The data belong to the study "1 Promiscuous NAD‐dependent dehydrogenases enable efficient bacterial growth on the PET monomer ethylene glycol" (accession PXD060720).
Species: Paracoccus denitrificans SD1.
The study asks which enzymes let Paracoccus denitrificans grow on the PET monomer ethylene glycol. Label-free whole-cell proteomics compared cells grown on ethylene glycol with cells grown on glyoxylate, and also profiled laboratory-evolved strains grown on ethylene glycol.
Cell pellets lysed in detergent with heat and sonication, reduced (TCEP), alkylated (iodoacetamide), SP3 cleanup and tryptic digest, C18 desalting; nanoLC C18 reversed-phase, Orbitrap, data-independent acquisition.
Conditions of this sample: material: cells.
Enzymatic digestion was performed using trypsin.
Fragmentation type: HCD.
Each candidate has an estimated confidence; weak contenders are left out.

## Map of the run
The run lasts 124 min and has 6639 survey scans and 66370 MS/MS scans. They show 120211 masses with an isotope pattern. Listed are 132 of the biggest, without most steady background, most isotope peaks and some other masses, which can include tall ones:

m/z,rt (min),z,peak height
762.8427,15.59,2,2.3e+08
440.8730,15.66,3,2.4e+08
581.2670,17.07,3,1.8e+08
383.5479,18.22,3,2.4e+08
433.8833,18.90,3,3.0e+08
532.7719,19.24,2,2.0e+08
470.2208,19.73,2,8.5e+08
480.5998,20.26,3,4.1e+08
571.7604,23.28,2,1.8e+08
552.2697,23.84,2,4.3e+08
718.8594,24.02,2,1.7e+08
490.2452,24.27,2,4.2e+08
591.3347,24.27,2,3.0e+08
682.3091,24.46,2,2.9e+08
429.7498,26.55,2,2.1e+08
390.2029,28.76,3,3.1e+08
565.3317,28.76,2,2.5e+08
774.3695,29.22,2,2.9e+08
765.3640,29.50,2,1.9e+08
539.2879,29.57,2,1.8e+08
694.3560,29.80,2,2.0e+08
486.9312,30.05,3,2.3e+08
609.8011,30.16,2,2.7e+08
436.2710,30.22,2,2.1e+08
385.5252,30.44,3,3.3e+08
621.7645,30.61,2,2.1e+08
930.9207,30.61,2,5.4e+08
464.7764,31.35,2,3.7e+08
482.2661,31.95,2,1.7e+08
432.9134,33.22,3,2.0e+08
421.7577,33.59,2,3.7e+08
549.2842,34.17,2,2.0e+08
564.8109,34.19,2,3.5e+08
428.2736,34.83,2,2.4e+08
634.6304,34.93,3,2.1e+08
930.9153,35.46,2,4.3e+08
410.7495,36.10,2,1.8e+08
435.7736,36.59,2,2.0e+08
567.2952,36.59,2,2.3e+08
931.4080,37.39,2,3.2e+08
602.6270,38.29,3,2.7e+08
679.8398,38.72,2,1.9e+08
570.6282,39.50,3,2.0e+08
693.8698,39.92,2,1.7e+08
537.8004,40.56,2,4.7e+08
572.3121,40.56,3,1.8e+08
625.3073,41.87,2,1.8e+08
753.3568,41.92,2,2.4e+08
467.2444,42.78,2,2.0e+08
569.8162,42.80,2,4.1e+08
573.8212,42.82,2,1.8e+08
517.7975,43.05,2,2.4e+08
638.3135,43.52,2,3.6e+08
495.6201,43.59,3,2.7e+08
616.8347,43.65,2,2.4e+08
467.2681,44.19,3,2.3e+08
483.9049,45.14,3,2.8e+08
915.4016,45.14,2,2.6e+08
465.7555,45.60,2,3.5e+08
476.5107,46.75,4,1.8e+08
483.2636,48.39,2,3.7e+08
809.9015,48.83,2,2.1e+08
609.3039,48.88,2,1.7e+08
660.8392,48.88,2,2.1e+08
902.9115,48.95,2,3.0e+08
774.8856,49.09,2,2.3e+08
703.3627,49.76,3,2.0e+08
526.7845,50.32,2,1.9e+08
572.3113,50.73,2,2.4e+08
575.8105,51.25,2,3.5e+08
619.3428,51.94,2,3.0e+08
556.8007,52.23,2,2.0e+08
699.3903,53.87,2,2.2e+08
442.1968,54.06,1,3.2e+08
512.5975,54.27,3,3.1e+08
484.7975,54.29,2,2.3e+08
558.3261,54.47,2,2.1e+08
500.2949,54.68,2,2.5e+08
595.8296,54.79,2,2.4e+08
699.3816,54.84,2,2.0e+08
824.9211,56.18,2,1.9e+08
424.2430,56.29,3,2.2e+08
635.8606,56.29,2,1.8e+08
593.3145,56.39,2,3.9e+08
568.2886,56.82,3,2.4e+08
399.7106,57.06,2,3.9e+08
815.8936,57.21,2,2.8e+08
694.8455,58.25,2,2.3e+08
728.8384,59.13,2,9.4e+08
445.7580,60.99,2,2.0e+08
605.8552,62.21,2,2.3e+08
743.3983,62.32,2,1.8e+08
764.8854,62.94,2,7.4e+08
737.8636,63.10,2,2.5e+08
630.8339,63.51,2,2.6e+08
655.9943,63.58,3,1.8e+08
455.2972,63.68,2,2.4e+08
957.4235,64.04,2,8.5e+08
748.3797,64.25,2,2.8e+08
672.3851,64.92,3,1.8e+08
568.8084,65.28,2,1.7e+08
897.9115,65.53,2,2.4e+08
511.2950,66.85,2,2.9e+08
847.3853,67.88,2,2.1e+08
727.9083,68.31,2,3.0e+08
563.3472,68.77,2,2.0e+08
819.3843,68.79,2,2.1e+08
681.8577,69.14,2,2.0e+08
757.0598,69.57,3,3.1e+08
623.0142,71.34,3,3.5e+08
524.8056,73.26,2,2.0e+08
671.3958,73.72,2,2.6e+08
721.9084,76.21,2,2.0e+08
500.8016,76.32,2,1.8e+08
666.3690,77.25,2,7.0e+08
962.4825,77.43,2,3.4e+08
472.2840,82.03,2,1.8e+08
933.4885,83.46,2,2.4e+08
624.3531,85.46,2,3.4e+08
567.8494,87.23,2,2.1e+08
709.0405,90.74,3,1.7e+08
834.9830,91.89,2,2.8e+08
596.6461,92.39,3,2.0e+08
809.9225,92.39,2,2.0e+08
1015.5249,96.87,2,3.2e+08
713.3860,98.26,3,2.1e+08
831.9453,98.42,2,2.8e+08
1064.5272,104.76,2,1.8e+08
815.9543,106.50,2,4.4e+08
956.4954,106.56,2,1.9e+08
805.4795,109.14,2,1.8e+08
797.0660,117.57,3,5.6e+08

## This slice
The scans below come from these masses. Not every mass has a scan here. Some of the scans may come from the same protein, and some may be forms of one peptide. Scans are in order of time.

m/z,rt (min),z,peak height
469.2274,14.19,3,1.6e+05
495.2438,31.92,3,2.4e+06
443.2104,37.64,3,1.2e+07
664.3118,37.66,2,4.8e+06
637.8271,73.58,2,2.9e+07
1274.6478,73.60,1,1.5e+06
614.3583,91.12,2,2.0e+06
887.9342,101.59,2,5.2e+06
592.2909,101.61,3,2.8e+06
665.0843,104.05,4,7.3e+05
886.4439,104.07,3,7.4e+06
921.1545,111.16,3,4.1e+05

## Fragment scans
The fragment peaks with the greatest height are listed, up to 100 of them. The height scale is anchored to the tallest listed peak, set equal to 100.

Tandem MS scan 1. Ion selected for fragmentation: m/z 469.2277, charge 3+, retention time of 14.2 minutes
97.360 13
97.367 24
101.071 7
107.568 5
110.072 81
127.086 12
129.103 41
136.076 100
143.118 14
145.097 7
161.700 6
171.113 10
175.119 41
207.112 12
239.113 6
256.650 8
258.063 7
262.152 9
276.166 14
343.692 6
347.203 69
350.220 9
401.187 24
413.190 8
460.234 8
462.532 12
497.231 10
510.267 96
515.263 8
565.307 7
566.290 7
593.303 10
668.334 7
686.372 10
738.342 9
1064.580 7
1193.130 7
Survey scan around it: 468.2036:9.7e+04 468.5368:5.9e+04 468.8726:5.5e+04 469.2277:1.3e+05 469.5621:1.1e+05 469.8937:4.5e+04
Suggested sequence: IVHTN[Deamidated]GDSAYATR (prob. 0.95)
Source protein: Pyrimidine 5'-nucleotidase (Pden_3943, A1B915)
Annotated peaks:
110.072,imm H
136.076,imm Y
175.119,y(1)
239.113,HT internal
276.166,y(2)
347.203,y(3)
350.220,b(3)
413.190,b(8)++
510.267,y(4)
566.290,b(5)
668.334,y(6)
738.342,b(7)

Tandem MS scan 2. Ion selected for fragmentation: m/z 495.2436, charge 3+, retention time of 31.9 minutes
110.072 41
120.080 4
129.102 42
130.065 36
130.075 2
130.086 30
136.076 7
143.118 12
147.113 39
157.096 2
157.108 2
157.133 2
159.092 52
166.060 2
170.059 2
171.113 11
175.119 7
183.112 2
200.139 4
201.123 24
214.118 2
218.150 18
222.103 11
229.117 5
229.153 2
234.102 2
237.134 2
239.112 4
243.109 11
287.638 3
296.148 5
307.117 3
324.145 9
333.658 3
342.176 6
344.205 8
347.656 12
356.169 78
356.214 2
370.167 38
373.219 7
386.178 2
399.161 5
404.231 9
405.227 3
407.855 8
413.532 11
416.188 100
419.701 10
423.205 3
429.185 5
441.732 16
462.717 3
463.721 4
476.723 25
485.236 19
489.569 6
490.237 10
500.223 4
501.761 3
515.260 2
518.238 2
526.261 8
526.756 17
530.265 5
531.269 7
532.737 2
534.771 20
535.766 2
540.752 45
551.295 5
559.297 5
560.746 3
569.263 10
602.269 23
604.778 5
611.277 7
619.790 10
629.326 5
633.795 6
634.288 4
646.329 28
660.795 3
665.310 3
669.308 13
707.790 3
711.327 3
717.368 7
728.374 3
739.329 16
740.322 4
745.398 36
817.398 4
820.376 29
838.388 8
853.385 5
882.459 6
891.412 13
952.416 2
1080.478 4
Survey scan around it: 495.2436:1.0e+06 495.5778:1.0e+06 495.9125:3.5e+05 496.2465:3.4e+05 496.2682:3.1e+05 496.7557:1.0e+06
Suggested sequence: RGSDWHVNQWAK (prob. 0.99)
Source protein: 2,3,4,5-tetrahydropyridine-2,6-dicarboxylate N-succinyltransferase (dapD, A1B507)
Annotated peaks:
110.072,imm H
129.102,y(1)-H2O
130.086,y(1)-NH3
147.113,y(1)
159.092,imm W
200.139,y(2)-H2O
201.123,y(2)-NH3
214.118,VN internal
218.150,y(2)
237.134,HV internal
243.109,NQ internal
296.148,WH-CO internal
324.145,WH internal
342.176,VNQ internal
370.167,b(6)++
399.161,b(4)-NH3
404.231,y(3)
416.188,b(4)
419.701,b(7)++
429.185,NQW internal
441.732,y(7)++
476.723,b(8)++
489.569,precursor-NH3+++
500.223,NQWA internal
515.260,y(4)-NH3
526.261,y(8)-NH3++
534.771,y(8)++
540.752,b(9)++
602.269,b(5)
633.795,b(10)++
646.329,y(5)
660.795,b(11)-NH3++
669.308,b(11)++
711.327,a(6)
728.374,y(6)-NH3
739.329,b(6)
745.398,y(6)
820.376,b(7)-H2O
838.388,b(7)
882.459,y(7)

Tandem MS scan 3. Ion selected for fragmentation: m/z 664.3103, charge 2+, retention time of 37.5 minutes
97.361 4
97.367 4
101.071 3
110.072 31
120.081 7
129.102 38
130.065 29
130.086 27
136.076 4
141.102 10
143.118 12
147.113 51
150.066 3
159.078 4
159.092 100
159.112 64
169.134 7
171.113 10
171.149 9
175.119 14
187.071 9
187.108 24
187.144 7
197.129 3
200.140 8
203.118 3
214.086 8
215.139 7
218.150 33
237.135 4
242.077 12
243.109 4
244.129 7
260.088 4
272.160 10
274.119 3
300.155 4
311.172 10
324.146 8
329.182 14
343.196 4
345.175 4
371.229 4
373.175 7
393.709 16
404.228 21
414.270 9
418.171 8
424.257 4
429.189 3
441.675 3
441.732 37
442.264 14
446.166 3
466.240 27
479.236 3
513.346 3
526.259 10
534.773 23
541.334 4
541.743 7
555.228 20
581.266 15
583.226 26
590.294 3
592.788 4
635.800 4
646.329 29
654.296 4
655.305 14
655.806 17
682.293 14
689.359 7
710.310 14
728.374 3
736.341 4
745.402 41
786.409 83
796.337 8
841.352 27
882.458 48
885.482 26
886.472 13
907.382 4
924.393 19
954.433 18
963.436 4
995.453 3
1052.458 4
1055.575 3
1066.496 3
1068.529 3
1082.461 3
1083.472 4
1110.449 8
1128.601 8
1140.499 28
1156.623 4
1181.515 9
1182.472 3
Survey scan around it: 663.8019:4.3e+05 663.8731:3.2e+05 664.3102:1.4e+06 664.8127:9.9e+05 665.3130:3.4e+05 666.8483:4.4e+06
Relative to scan 2, the neutral mass is about 156.10 Da lighter. Shared peaks include that scan's y(1), y(2), y(3), y(5), y(6), y(7), y(7)++ and y(8)++. Shifted by that mass: that scan's b(4) to 260.088 (b(3) here), b(5) to 446.166 (b(4) here), b(6) to 583.226 (b(5) here), b(7) to 682.293 (b(6) here).
Suggested sequence: GSDWHVNQWAK (prob. 0.99)
Source protein: 2,3,4,5-tetrahydropyridine-2,6-dicarboxylate N-succinyltransferase (dapD, A1B507)
Annotated peaks:
101.071,imm Q
110.072,imm H
129.102,y(1)-H2O
130.086,y(1)-NH3
147.113,y(1)
159.092,imm W
200.140,y(2)-H2O
218.150,y(2)
237.135,HV internal
242.077,b(3)-H2O
243.109,NQ internal
260.088,b(3)
324.146,WH internal
404.228,y(3)
418.171,a(4)
429.189,NQW internal
441.732,y(7)++
446.166,b(4)
479.236,HVNQ internal
526.259,y(8)-NH3++
534.773,y(8)++
555.228,a(5)
583.226,b(5)
635.800,y(10)++
646.329,y(5)
654.296,a(6)
655.305,precursor-H2O++
655.806,precursor-NH3++
682.293,b(6)
728.374,y(6)-NH3
745.402,y(6)
796.337,b(7)
882.458,y(7)
924.393,b(8)
1068.529,y(8)
1181.515,b(10)

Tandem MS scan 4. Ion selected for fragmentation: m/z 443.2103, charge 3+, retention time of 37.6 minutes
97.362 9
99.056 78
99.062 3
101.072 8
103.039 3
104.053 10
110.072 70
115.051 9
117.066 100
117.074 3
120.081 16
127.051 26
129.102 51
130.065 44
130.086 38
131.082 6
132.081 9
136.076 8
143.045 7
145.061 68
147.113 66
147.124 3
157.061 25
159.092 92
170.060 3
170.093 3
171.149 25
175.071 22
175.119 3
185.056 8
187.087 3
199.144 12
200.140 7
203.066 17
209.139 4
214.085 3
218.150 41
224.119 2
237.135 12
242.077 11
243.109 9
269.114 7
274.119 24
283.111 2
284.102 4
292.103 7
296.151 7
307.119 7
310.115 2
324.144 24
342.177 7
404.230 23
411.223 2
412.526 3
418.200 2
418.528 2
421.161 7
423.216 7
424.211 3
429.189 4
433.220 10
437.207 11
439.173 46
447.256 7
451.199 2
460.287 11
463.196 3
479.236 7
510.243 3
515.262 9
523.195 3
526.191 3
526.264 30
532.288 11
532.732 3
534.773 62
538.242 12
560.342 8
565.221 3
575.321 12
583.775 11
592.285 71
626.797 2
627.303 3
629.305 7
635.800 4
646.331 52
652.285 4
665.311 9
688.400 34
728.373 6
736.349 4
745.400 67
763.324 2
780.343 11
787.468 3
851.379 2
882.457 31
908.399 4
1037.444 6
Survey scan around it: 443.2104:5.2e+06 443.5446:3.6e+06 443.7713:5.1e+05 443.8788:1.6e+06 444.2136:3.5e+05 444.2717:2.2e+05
The same neutral mass as scan 3, at another charge and at about the same time. Shared peaks include that scan's y(1), y(2), y(3), y(5), y(6), y(7), y(8)++ and y(10)++.
Suggested sequence: GSDWHVNQWAK (prob. 0.99)
Source protein: 2,3,4,5-tetrahydropyridine-2,6-dicarboxylate N-succinyltransferase (dapD, A1B507)
Annotated peaks:
101.072,imm Q
110.072,imm H
117.066,a(2)
127.051,b(2)-H2O
129.102,y(1)-H2O
130.086,y(1)-NH3
145.061,b(2)
147.113,y(1)
159.092,imm W
175.071,SD-CO internal
185.056,SD-H2O internal
200.140,y(2)-H2O
203.066,SD internal
209.139,HV-CO internal
218.150,y(2)
237.135,HV internal
242.077,b(3)-H2O
243.109,NQ internal
283.111,b(5)-H2O++
296.151,WH-CO internal
324.144,WH internal
342.177,VNQ internal
404.230,y(3)
423.216,WHV internal
429.189,NQW internal
433.220,y(7)-NH3++
437.207,precursor-H2O+++
439.173,DWH internal
479.236,HVNQ internal
515.262,y(4)-NH3
526.264,y(8)-NH3++
532.288,y(4)
534.773,y(8)++
538.242,DWHV internal
565.221,b(5)-H2O
583.775,y(9)-NH3++
592.285,y(9)++
626.797,y(10)-H2O++
627.303,y(10)-H2O++ 13C
629.305,y(5)-NH3
635.800,y(10)++
646.331,y(5)
728.373,y(6)-NH3
745.400,y(6)
882.457,y(7)

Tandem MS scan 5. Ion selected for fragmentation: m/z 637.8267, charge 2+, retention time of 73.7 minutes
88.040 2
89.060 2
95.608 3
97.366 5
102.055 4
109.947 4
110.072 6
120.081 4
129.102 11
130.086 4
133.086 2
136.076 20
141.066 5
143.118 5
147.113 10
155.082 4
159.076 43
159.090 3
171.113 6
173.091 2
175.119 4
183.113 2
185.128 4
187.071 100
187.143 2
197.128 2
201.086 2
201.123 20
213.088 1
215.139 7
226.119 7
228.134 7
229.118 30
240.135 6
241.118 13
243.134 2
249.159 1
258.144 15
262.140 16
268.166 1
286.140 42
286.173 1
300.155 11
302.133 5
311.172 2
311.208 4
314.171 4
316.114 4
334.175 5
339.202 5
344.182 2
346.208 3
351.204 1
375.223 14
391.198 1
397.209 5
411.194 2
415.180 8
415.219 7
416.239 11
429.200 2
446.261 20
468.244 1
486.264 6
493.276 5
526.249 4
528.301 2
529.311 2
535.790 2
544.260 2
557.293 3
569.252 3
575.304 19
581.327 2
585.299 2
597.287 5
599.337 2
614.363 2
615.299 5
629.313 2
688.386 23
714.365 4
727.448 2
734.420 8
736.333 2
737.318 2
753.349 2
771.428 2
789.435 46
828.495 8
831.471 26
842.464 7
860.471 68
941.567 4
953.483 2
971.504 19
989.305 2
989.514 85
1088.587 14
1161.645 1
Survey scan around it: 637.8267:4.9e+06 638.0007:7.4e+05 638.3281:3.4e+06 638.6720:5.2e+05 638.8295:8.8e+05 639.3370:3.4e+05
Suggested sequence: DAVEATLEALDK (prob. 0.99)
Source protein: 2,3,4,5-tetrahydropyridine-2,6-dicarboxylate N-succinyltransferase (dapD, A1B507)
Annotated peaks:
88.040,a(1)
102.055,imm E
129.102,y(1)-H2O
130.086,y(1)-NH3
147.113,y(1)
155.082,AT-H2O internal
159.076,a(2)
173.091,AT internal
185.128,AL internal
187.071,b(2)
187.143,TL-CO internal
197.128,TL-H2O internal
201.086,EA internal
201.123,VE-CO internal
215.139,TL internal
229.118,VE internal
243.134,LE internal
258.144,a(3)
262.140,y(2)
286.140,b(3)
300.155,AVE internal
302.133,EAT internal
314.171,LEA internal
344.182,TLE internal
375.223,y(3)
415.180,b(4)
415.219,EATL internal
429.200,EALD internal
446.261,y(4)
535.790,y(10)-H2O++
557.293,y(5)-H2O
569.252,b(6)-H2O
575.304,y(5)
629.313,precursor-NH3++
688.386,y(6)
771.428,y(7)-H2O
789.435,y(7)
842.464,y(8)-H2O
860.471,y(8)
971.504,y(9)-H2O
989.514,y(9)
1088.587,y(10)
Likely co-fragmented peptide: LGYITIQTLRP (2+, m/z 637.88): b(2) 171.113, b(3) 334.175, y(5) 614.363, y(6) 727.448, y(7) 828.495

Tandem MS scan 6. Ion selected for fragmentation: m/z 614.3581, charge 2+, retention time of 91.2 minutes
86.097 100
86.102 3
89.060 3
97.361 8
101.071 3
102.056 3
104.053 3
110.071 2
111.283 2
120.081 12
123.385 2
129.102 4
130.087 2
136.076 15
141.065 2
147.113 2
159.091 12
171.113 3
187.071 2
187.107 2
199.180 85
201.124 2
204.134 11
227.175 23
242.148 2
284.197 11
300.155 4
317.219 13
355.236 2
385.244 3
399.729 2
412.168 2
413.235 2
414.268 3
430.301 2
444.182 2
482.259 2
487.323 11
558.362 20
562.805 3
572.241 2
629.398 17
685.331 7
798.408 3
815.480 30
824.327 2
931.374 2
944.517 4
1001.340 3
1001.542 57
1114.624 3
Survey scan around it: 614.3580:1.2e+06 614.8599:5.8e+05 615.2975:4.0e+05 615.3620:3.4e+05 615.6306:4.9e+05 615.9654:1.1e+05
Suggested sequence: LLGEWAAGLLGK (prob. 0.99)
Source protein: DUF1476 domain-containing protein (Pden_2862, A1B602)
Annotated peaks:
86.097,imm L/I
102.056,imm E
129.102,y(1)-H2O
130.087,y(1)-NH3
147.113,y(1)
159.091,imm W
171.113,LG internal
187.071,GE internal
187.107,y(2)-NH3
199.180,a(2)
204.134,y(2)
227.175,b(2)
242.148,AGL internal
284.197,b(3)
300.155,LGE internal
317.219,y(3)
355.236,AGLL internal
385.244,a(4)
399.729,y(8)-NH3++
413.235,b(4)
430.301,y(4)
487.323,y(5)
558.362,y(6)
629.398,y(7)
798.408,b(8)
815.480,y(8)
944.517,y(9)
1001.542,y(10)
1114.624,y(11)

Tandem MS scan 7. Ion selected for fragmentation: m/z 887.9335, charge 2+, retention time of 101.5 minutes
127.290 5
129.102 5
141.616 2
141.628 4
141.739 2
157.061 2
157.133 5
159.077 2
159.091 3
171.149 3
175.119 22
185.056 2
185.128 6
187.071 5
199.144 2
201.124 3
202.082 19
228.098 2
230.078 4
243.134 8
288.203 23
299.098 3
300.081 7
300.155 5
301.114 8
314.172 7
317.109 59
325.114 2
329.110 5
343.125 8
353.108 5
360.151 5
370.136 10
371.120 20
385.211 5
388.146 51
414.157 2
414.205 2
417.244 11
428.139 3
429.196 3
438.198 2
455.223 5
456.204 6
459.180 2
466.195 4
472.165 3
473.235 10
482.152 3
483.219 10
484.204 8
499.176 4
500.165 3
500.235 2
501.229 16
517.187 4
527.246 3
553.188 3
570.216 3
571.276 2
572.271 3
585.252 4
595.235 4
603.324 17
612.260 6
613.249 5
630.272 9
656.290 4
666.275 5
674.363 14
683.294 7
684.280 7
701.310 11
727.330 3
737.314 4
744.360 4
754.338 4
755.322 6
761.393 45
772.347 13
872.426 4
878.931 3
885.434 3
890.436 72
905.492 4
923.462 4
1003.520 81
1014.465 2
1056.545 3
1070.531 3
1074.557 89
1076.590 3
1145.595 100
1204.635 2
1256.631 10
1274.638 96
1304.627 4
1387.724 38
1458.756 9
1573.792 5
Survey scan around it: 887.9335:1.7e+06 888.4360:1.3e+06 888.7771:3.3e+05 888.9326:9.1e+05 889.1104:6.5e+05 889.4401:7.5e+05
Suggested sequence: SNDALEAAIESAWEIR (prob. 0.99)
Source protein: 2,3,4,5-tetrahydropyridine-2,6-dicarboxylate N-succinyltransferase (dapD, A1B507)
Annotated peaks:
157.133,AL-CO internal
159.077,SA internal
159.091,imm W
175.119,y(1)
185.056,b(2)-NH3
185.128,AL internal
187.071,DA internal
202.082,b(2)
230.078,ND internal
243.134,LE internal
288.203,y(2)
299.098,b(3)-H2O
300.081,b(3)-NH3
300.155,DAL internal
301.114,NDA internal
314.172,ALE internal
317.109,b(3)
360.151,a(4)
370.136,b(4)-H2O
371.120,b(4)-NH3
385.211,ALEA internal
388.146,b(4)
417.244,y(3)
429.196,DALE internal
473.235,a(5)
483.219,b(5)-H2O
484.204,b(5)-NH3
501.229,b(5)
603.324,y(4)
612.260,b(6)-H2O
613.249,b(6)-NH3
630.272,b(6)
674.363,y(5)
683.294,b(7)-H2O
684.280,b(7)-NH3
701.310,b(7)
744.360,y(6)-NH3
754.338,b(8)-H2O
755.322,b(8)-NH3
761.393,y(6)
772.347,b(8)
872.426,y(7)-H2O
878.931,precursor-H2O++
885.434,b(9)
890.436,y(7)
1003.520,y(8)
1014.465,b(10)
1056.545,y(9)-H2O
1074.557,y(9)
1145.595,y(10)
1256.631,y(11)-H2O
1274.638,y(11)
1387.724,y(12)
1458.756,y(13)
1573.792,y(14)

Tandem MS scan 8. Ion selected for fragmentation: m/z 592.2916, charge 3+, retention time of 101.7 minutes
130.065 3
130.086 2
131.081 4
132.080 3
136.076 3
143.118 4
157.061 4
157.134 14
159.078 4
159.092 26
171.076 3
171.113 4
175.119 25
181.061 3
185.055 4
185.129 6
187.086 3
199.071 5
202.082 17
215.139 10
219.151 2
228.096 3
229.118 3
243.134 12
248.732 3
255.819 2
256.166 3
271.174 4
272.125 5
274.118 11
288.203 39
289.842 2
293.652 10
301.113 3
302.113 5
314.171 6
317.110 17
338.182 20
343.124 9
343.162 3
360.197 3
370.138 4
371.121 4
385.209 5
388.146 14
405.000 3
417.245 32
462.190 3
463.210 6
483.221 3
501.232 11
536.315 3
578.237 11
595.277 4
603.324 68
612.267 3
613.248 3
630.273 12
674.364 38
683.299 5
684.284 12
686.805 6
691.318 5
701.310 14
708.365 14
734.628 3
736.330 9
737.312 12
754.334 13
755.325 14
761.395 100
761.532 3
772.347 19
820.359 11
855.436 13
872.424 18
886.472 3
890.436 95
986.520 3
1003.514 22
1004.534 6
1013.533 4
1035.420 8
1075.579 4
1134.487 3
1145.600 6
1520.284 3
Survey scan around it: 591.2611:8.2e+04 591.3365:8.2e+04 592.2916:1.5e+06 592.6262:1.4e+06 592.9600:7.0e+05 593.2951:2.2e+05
Same neutral mass as scan 7, in a different charge state and at about the same time. Recurring here: scan 7's y(2), y(3), y(4), y(5), y(6), y(7), y(8) and y(10).
Suggested sequence: SNDALEAAIESAWEIR (prob. 0.99)
Source protein: 2,3,4,5-tetrahydropyridine-2,6-dicarboxylate N-succinyltransferase (dapD, A1B507)
Annotated peaks:
131.081,SA-CO internal
157.134,AL-CO internal
159.078,SA internal
159.092,imm W
175.119,y(1)
185.055,b(2)-NH3
185.129,AL internal
202.082,b(2)
215.139,LE-CO internal
243.134,LE internal
256.166,AAI internal
271.174,y(2)-NH3
272.125,EAA internal
288.203,y(2)
293.652,y(4)-NH3++
301.113,NDA internal
314.171,ALE internal
317.110,b(3)
370.138,b(4)-H2O
371.121,b(4)-NH3
385.209,ALEA internal
388.146,b(4)
417.245,y(3)
483.221,b(5)-H2O
501.232,b(5)
603.324,y(4)
612.267,b(6)-H2O
613.248,b(6)-NH3
630.273,b(6)
674.364,y(5)
683.299,b(7)-H2O
684.284,b(7)-NH3
701.310,b(7)
754.334,b(8)-H2O
755.325,b(8)-NH3
761.395,y(6)
772.347,b(8)
872.424,y(7)-H2O
890.436,y(7)
1003.514,y(8)
1145.600,y(10)

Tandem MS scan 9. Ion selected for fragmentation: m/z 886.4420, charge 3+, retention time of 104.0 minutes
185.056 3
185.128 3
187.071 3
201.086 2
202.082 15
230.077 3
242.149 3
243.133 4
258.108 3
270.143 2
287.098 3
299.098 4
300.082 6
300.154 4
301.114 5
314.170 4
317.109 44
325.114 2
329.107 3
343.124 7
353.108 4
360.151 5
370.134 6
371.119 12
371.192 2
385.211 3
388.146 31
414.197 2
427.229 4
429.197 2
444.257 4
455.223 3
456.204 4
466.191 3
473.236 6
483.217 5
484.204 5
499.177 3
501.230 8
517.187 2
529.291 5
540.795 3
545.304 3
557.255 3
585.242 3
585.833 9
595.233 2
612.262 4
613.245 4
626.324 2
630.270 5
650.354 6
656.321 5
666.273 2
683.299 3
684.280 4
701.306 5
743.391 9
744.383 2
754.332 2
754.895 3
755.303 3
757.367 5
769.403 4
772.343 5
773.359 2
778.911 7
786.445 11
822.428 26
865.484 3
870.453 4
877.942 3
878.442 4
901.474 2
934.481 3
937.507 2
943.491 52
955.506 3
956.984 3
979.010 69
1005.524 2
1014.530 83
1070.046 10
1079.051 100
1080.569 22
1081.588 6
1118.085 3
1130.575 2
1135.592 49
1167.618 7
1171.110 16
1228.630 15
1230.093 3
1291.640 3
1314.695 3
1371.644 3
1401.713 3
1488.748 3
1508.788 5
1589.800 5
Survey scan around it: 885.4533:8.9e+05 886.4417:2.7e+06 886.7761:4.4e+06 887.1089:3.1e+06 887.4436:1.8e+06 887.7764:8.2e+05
Relative to scan 8, this peptide measures about 882.45 Da heavier. Recurring here: that scan's b(2), b(3), b(4), b(5), b(6), b(7) and b(8).
Suggested sequence: SNDALEAAIESAWEIRDQITPATR (prob. 0.99)
Source protein: 2,3,4,5-tetrahydropyridine-2,6-dicarboxylate N-succinyltransferase (dapD, A1B507)
Annotated peaks:
185.056,b(2)-NH3
185.128,AL internal
187.071,DA internal
201.086,EA internal
202.082,b(2)
230.077,ND internal
243.133,LE internal
270.143,TPA internal
299.098,b(3)-H2O
300.082,b(3)-NH3
300.154,DAL internal
301.114,NDA internal
314.170,ALE internal
317.109,b(3)
360.151,a(4)
370.134,b(4)-H2O
371.119,b(4)-NH3
385.211,y(7)-NH3++
388.146,b(4)
414.197,NDAL internal
427.229,y(4)-NH3
429.197,DALE internal
444.257,y(4)
473.236,a(5)
483.217,b(5)-H2O
484.204,b(5)-NH3
501.230,b(5)
529.291,y(9)++
545.304,y(5)
585.833,y(10)++
612.262,b(6)-H2O
613.245,b(6)-NH3
630.270,b(6)
650.354,y(11)++
683.299,b(7)-H2O
684.280,b(7)-NH3
701.306,b(7)
743.391,y(12)++
754.332,b(8)-H2O
772.343,b(8)
778.911,y(13)++
786.445,y(7)
822.428,y(14)++
877.942,y(15)-H2O++
878.442,y(15)-NH3++
901.474,y(8)
934.481,y(16)-H2O++
943.491,y(16)++
979.010,y(17)++
1005.524,y(18)-H2O++
1014.530,y(18)++
1070.046,y(19)-H2O++
1079.051,y(19)++
1135.592,y(20)++
1171.110,y(21)++
1228.630,y(22)++
Likely co-fragmented peptide: LGAEADVIVSITSSFSPLLMNEHVK (3+, m/z 886.47): b(3) 242.149, b(4) 371.192, b(6) 557.255, y(5) 626.324, b(7) 656.321, y(6) 757.367, y(7) 870.453, b(10) 955.506, y(10) 1167.618, y(11) 1314.695, y(12) 1401.713, y(13) 1488.748, y(14) 1589.800

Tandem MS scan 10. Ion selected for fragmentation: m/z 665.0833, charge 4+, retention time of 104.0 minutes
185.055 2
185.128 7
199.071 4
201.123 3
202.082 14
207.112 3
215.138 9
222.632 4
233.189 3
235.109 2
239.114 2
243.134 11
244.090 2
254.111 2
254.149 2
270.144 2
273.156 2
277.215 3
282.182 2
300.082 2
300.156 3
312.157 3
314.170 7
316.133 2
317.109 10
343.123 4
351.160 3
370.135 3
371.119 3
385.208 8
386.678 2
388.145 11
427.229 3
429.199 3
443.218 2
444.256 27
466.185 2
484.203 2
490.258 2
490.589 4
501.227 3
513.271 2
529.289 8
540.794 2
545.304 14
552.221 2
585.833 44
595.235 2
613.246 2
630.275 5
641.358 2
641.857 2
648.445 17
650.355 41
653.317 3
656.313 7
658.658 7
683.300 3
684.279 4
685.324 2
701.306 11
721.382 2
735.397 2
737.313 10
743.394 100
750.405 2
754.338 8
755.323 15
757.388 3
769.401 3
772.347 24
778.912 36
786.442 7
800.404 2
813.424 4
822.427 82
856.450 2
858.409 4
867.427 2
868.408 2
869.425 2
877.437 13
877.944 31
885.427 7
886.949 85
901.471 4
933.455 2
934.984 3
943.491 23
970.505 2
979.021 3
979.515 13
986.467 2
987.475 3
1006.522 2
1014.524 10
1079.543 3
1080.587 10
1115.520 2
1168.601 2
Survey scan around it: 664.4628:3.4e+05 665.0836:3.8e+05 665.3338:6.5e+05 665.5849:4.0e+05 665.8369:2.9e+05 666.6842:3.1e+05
The same neutral mass as scan 9, at another charge and at about the same time. Shared peaks include scan 9's y(10)++, y(11)++, y(12)++, y(13)++, y(14)++, y(16)++, y(17)++ and y(18)++.
Suggested sequence: SNDALEAAIESAWEIRDQITPATR (prob. 0.99)
Source protein: 2,3,4,5-tetrahydropyridine-2,6-dicarboxylate N-succinyltransferase (dapD, A1B507)
Annotated peaks:
185.055,b(2)-NH3
185.128,AL internal
202.082,b(2)
215.138,IT internal
222.632,y(4)++
243.134,LE internal
270.144,TPA internal
273.156,y(5)++
300.082,b(3)-NH3
300.156,DAL internal
314.170,ALE internal
317.109,b(3)
370.135,b(4)-H2O
371.119,b(4)-NH3
385.208,y(7)-NH3++
388.145,b(4)
427.229,y(4)-NH3
429.199,DALE internal
444.256,y(4)
484.203,b(5)-NH3
501.227,b(5)
529.289,y(9)++
545.304,y(5)
585.833,y(10)++
613.246,b(6)-NH3
630.275,b(6)
641.358,y(6)-NH3
650.355,y(11)++
683.300,b(7)-H2O
684.279,b(7)-NH3
701.306,b(7)
743.394,y(12)++
754.338,b(8)-H2O
755.323,b(8)-NH3
757.388,y(20)+++
772.347,b(8)
778.912,y(13)++
786.442,y(7)
813.424,y(14)-H2O++
822.427,y(14)++
867.427,b(9)-H2O
868.408,b(9)-NH3
877.944,y(15)-H2O++
885.427,b(9)
886.949,y(15)++
901.471,y(8)
934.984,y(16)-NH3++
943.491,y(16)++
970.505,y(17)-NH3++
979.021,y(17)++
1014.524,y(18)++

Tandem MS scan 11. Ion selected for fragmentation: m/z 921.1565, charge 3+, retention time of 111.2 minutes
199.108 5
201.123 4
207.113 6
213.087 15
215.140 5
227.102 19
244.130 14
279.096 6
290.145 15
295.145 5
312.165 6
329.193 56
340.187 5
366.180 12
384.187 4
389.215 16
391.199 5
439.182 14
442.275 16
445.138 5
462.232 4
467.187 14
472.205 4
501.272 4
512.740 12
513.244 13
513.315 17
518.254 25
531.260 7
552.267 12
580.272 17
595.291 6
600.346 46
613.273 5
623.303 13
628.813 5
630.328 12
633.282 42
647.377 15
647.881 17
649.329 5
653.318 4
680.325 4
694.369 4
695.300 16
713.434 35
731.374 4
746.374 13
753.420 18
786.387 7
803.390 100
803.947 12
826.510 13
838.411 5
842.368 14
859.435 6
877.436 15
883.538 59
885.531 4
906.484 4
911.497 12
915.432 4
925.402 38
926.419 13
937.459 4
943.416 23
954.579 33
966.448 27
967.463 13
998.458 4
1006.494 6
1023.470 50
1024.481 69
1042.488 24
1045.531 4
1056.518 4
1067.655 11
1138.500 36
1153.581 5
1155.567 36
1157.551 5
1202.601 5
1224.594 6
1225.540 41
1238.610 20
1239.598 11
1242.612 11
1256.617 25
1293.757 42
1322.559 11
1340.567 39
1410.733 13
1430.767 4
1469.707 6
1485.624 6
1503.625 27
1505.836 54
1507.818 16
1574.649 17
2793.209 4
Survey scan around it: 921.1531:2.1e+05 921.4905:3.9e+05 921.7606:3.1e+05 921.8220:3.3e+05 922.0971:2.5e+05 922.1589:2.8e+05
Suggested sequence: DVHDIDFTVLTPDPELAGLISALPGR (prob. 0.90)
Source protein: Pyrimidine 5'-nucleotidase (Pden_3943, A1B915)
Annotated peaks:
199.108,TP internal
201.123,TV internal
213.087,PD internal
215.140,LT internal
227.102,PE internal
312.165,y(3)-NH3
329.193,y(3)
340.187,PEL internal
439.182,PDPE internal
442.275,y(4)
467.187,b(4)
472.205,b(8)++
512.740,b(9)-H2O++
513.244,b(9)-H2O++ 13C
513.315,y(5)
552.267,PDPEL internal
580.272,b(5)
600.346,y(6)
623.303,PDPELA internal
628.813,b(11)++
647.377,y(13)++
647.881,y(13)++ 13C
695.300,b(6)
713.434,y(7)
753.420,y(15)++
803.947,y(16)++
826.510,y(8)
842.368,b(7)
883.538,y(9)
925.402,b(8)-H2O
943.416,b(8)
954.579,y(10)
1024.481,b(9)-H2O
1042.488,b(9)
1067.655,y(11)
1155.567,b(10)
1238.610,b(11)-H2O
1256.617,b(11)
1293.757,y(13)
1505.836,y(15)

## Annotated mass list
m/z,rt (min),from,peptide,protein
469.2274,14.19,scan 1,IVHTN[Deamidated]GDSAYATR,Pyrimidine 5'-nucleotidase (A1B915)
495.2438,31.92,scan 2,RGSDWHVNQWAK,dapD
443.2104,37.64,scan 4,GSDWHVNQWAK,dapD
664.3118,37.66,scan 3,GSDWHVNQWAK,dapD
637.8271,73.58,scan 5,DAVEATLEALDK,dapD
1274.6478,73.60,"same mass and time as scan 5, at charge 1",DAVEATLEALDK,dapD
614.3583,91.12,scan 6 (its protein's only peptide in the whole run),LLGEWAAGLLGK,DUF1476 domain-containing protein (A1B602) (rests on one peptide)
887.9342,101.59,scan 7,SNDALEAAIESAWEIR,dapD
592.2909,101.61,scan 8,SNDALEAAIESAWEIR,dapD
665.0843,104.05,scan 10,SNDALEAAIESAWEIRDQITPATR,dapD
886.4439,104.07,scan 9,SNDALEAAIESAWEIRDQITPATR,dapD
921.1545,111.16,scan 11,DVHDIDFTVLTPDPELAGLISALPGR,Pyrimidine 5'-nucleotidase (A1B915)

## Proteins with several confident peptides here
- Scans 1 and 11: 2 peptides of Pyrimidine 5'-nucleotidase (Pden_3943, A1B915). These scans cover residues 79-104 and 106-118 of its 228 residues.
- Scans 2, 3, 4, 5, 7, 8, 9 and 10: 5 peptides of 2,3,4,5-tetrahydropyridine-2,6-dicarboxylate N-succinyltransferase (dapD, A1B507). These scans cover residues 2-25, 30-41 and 50-61 of its 274 residues.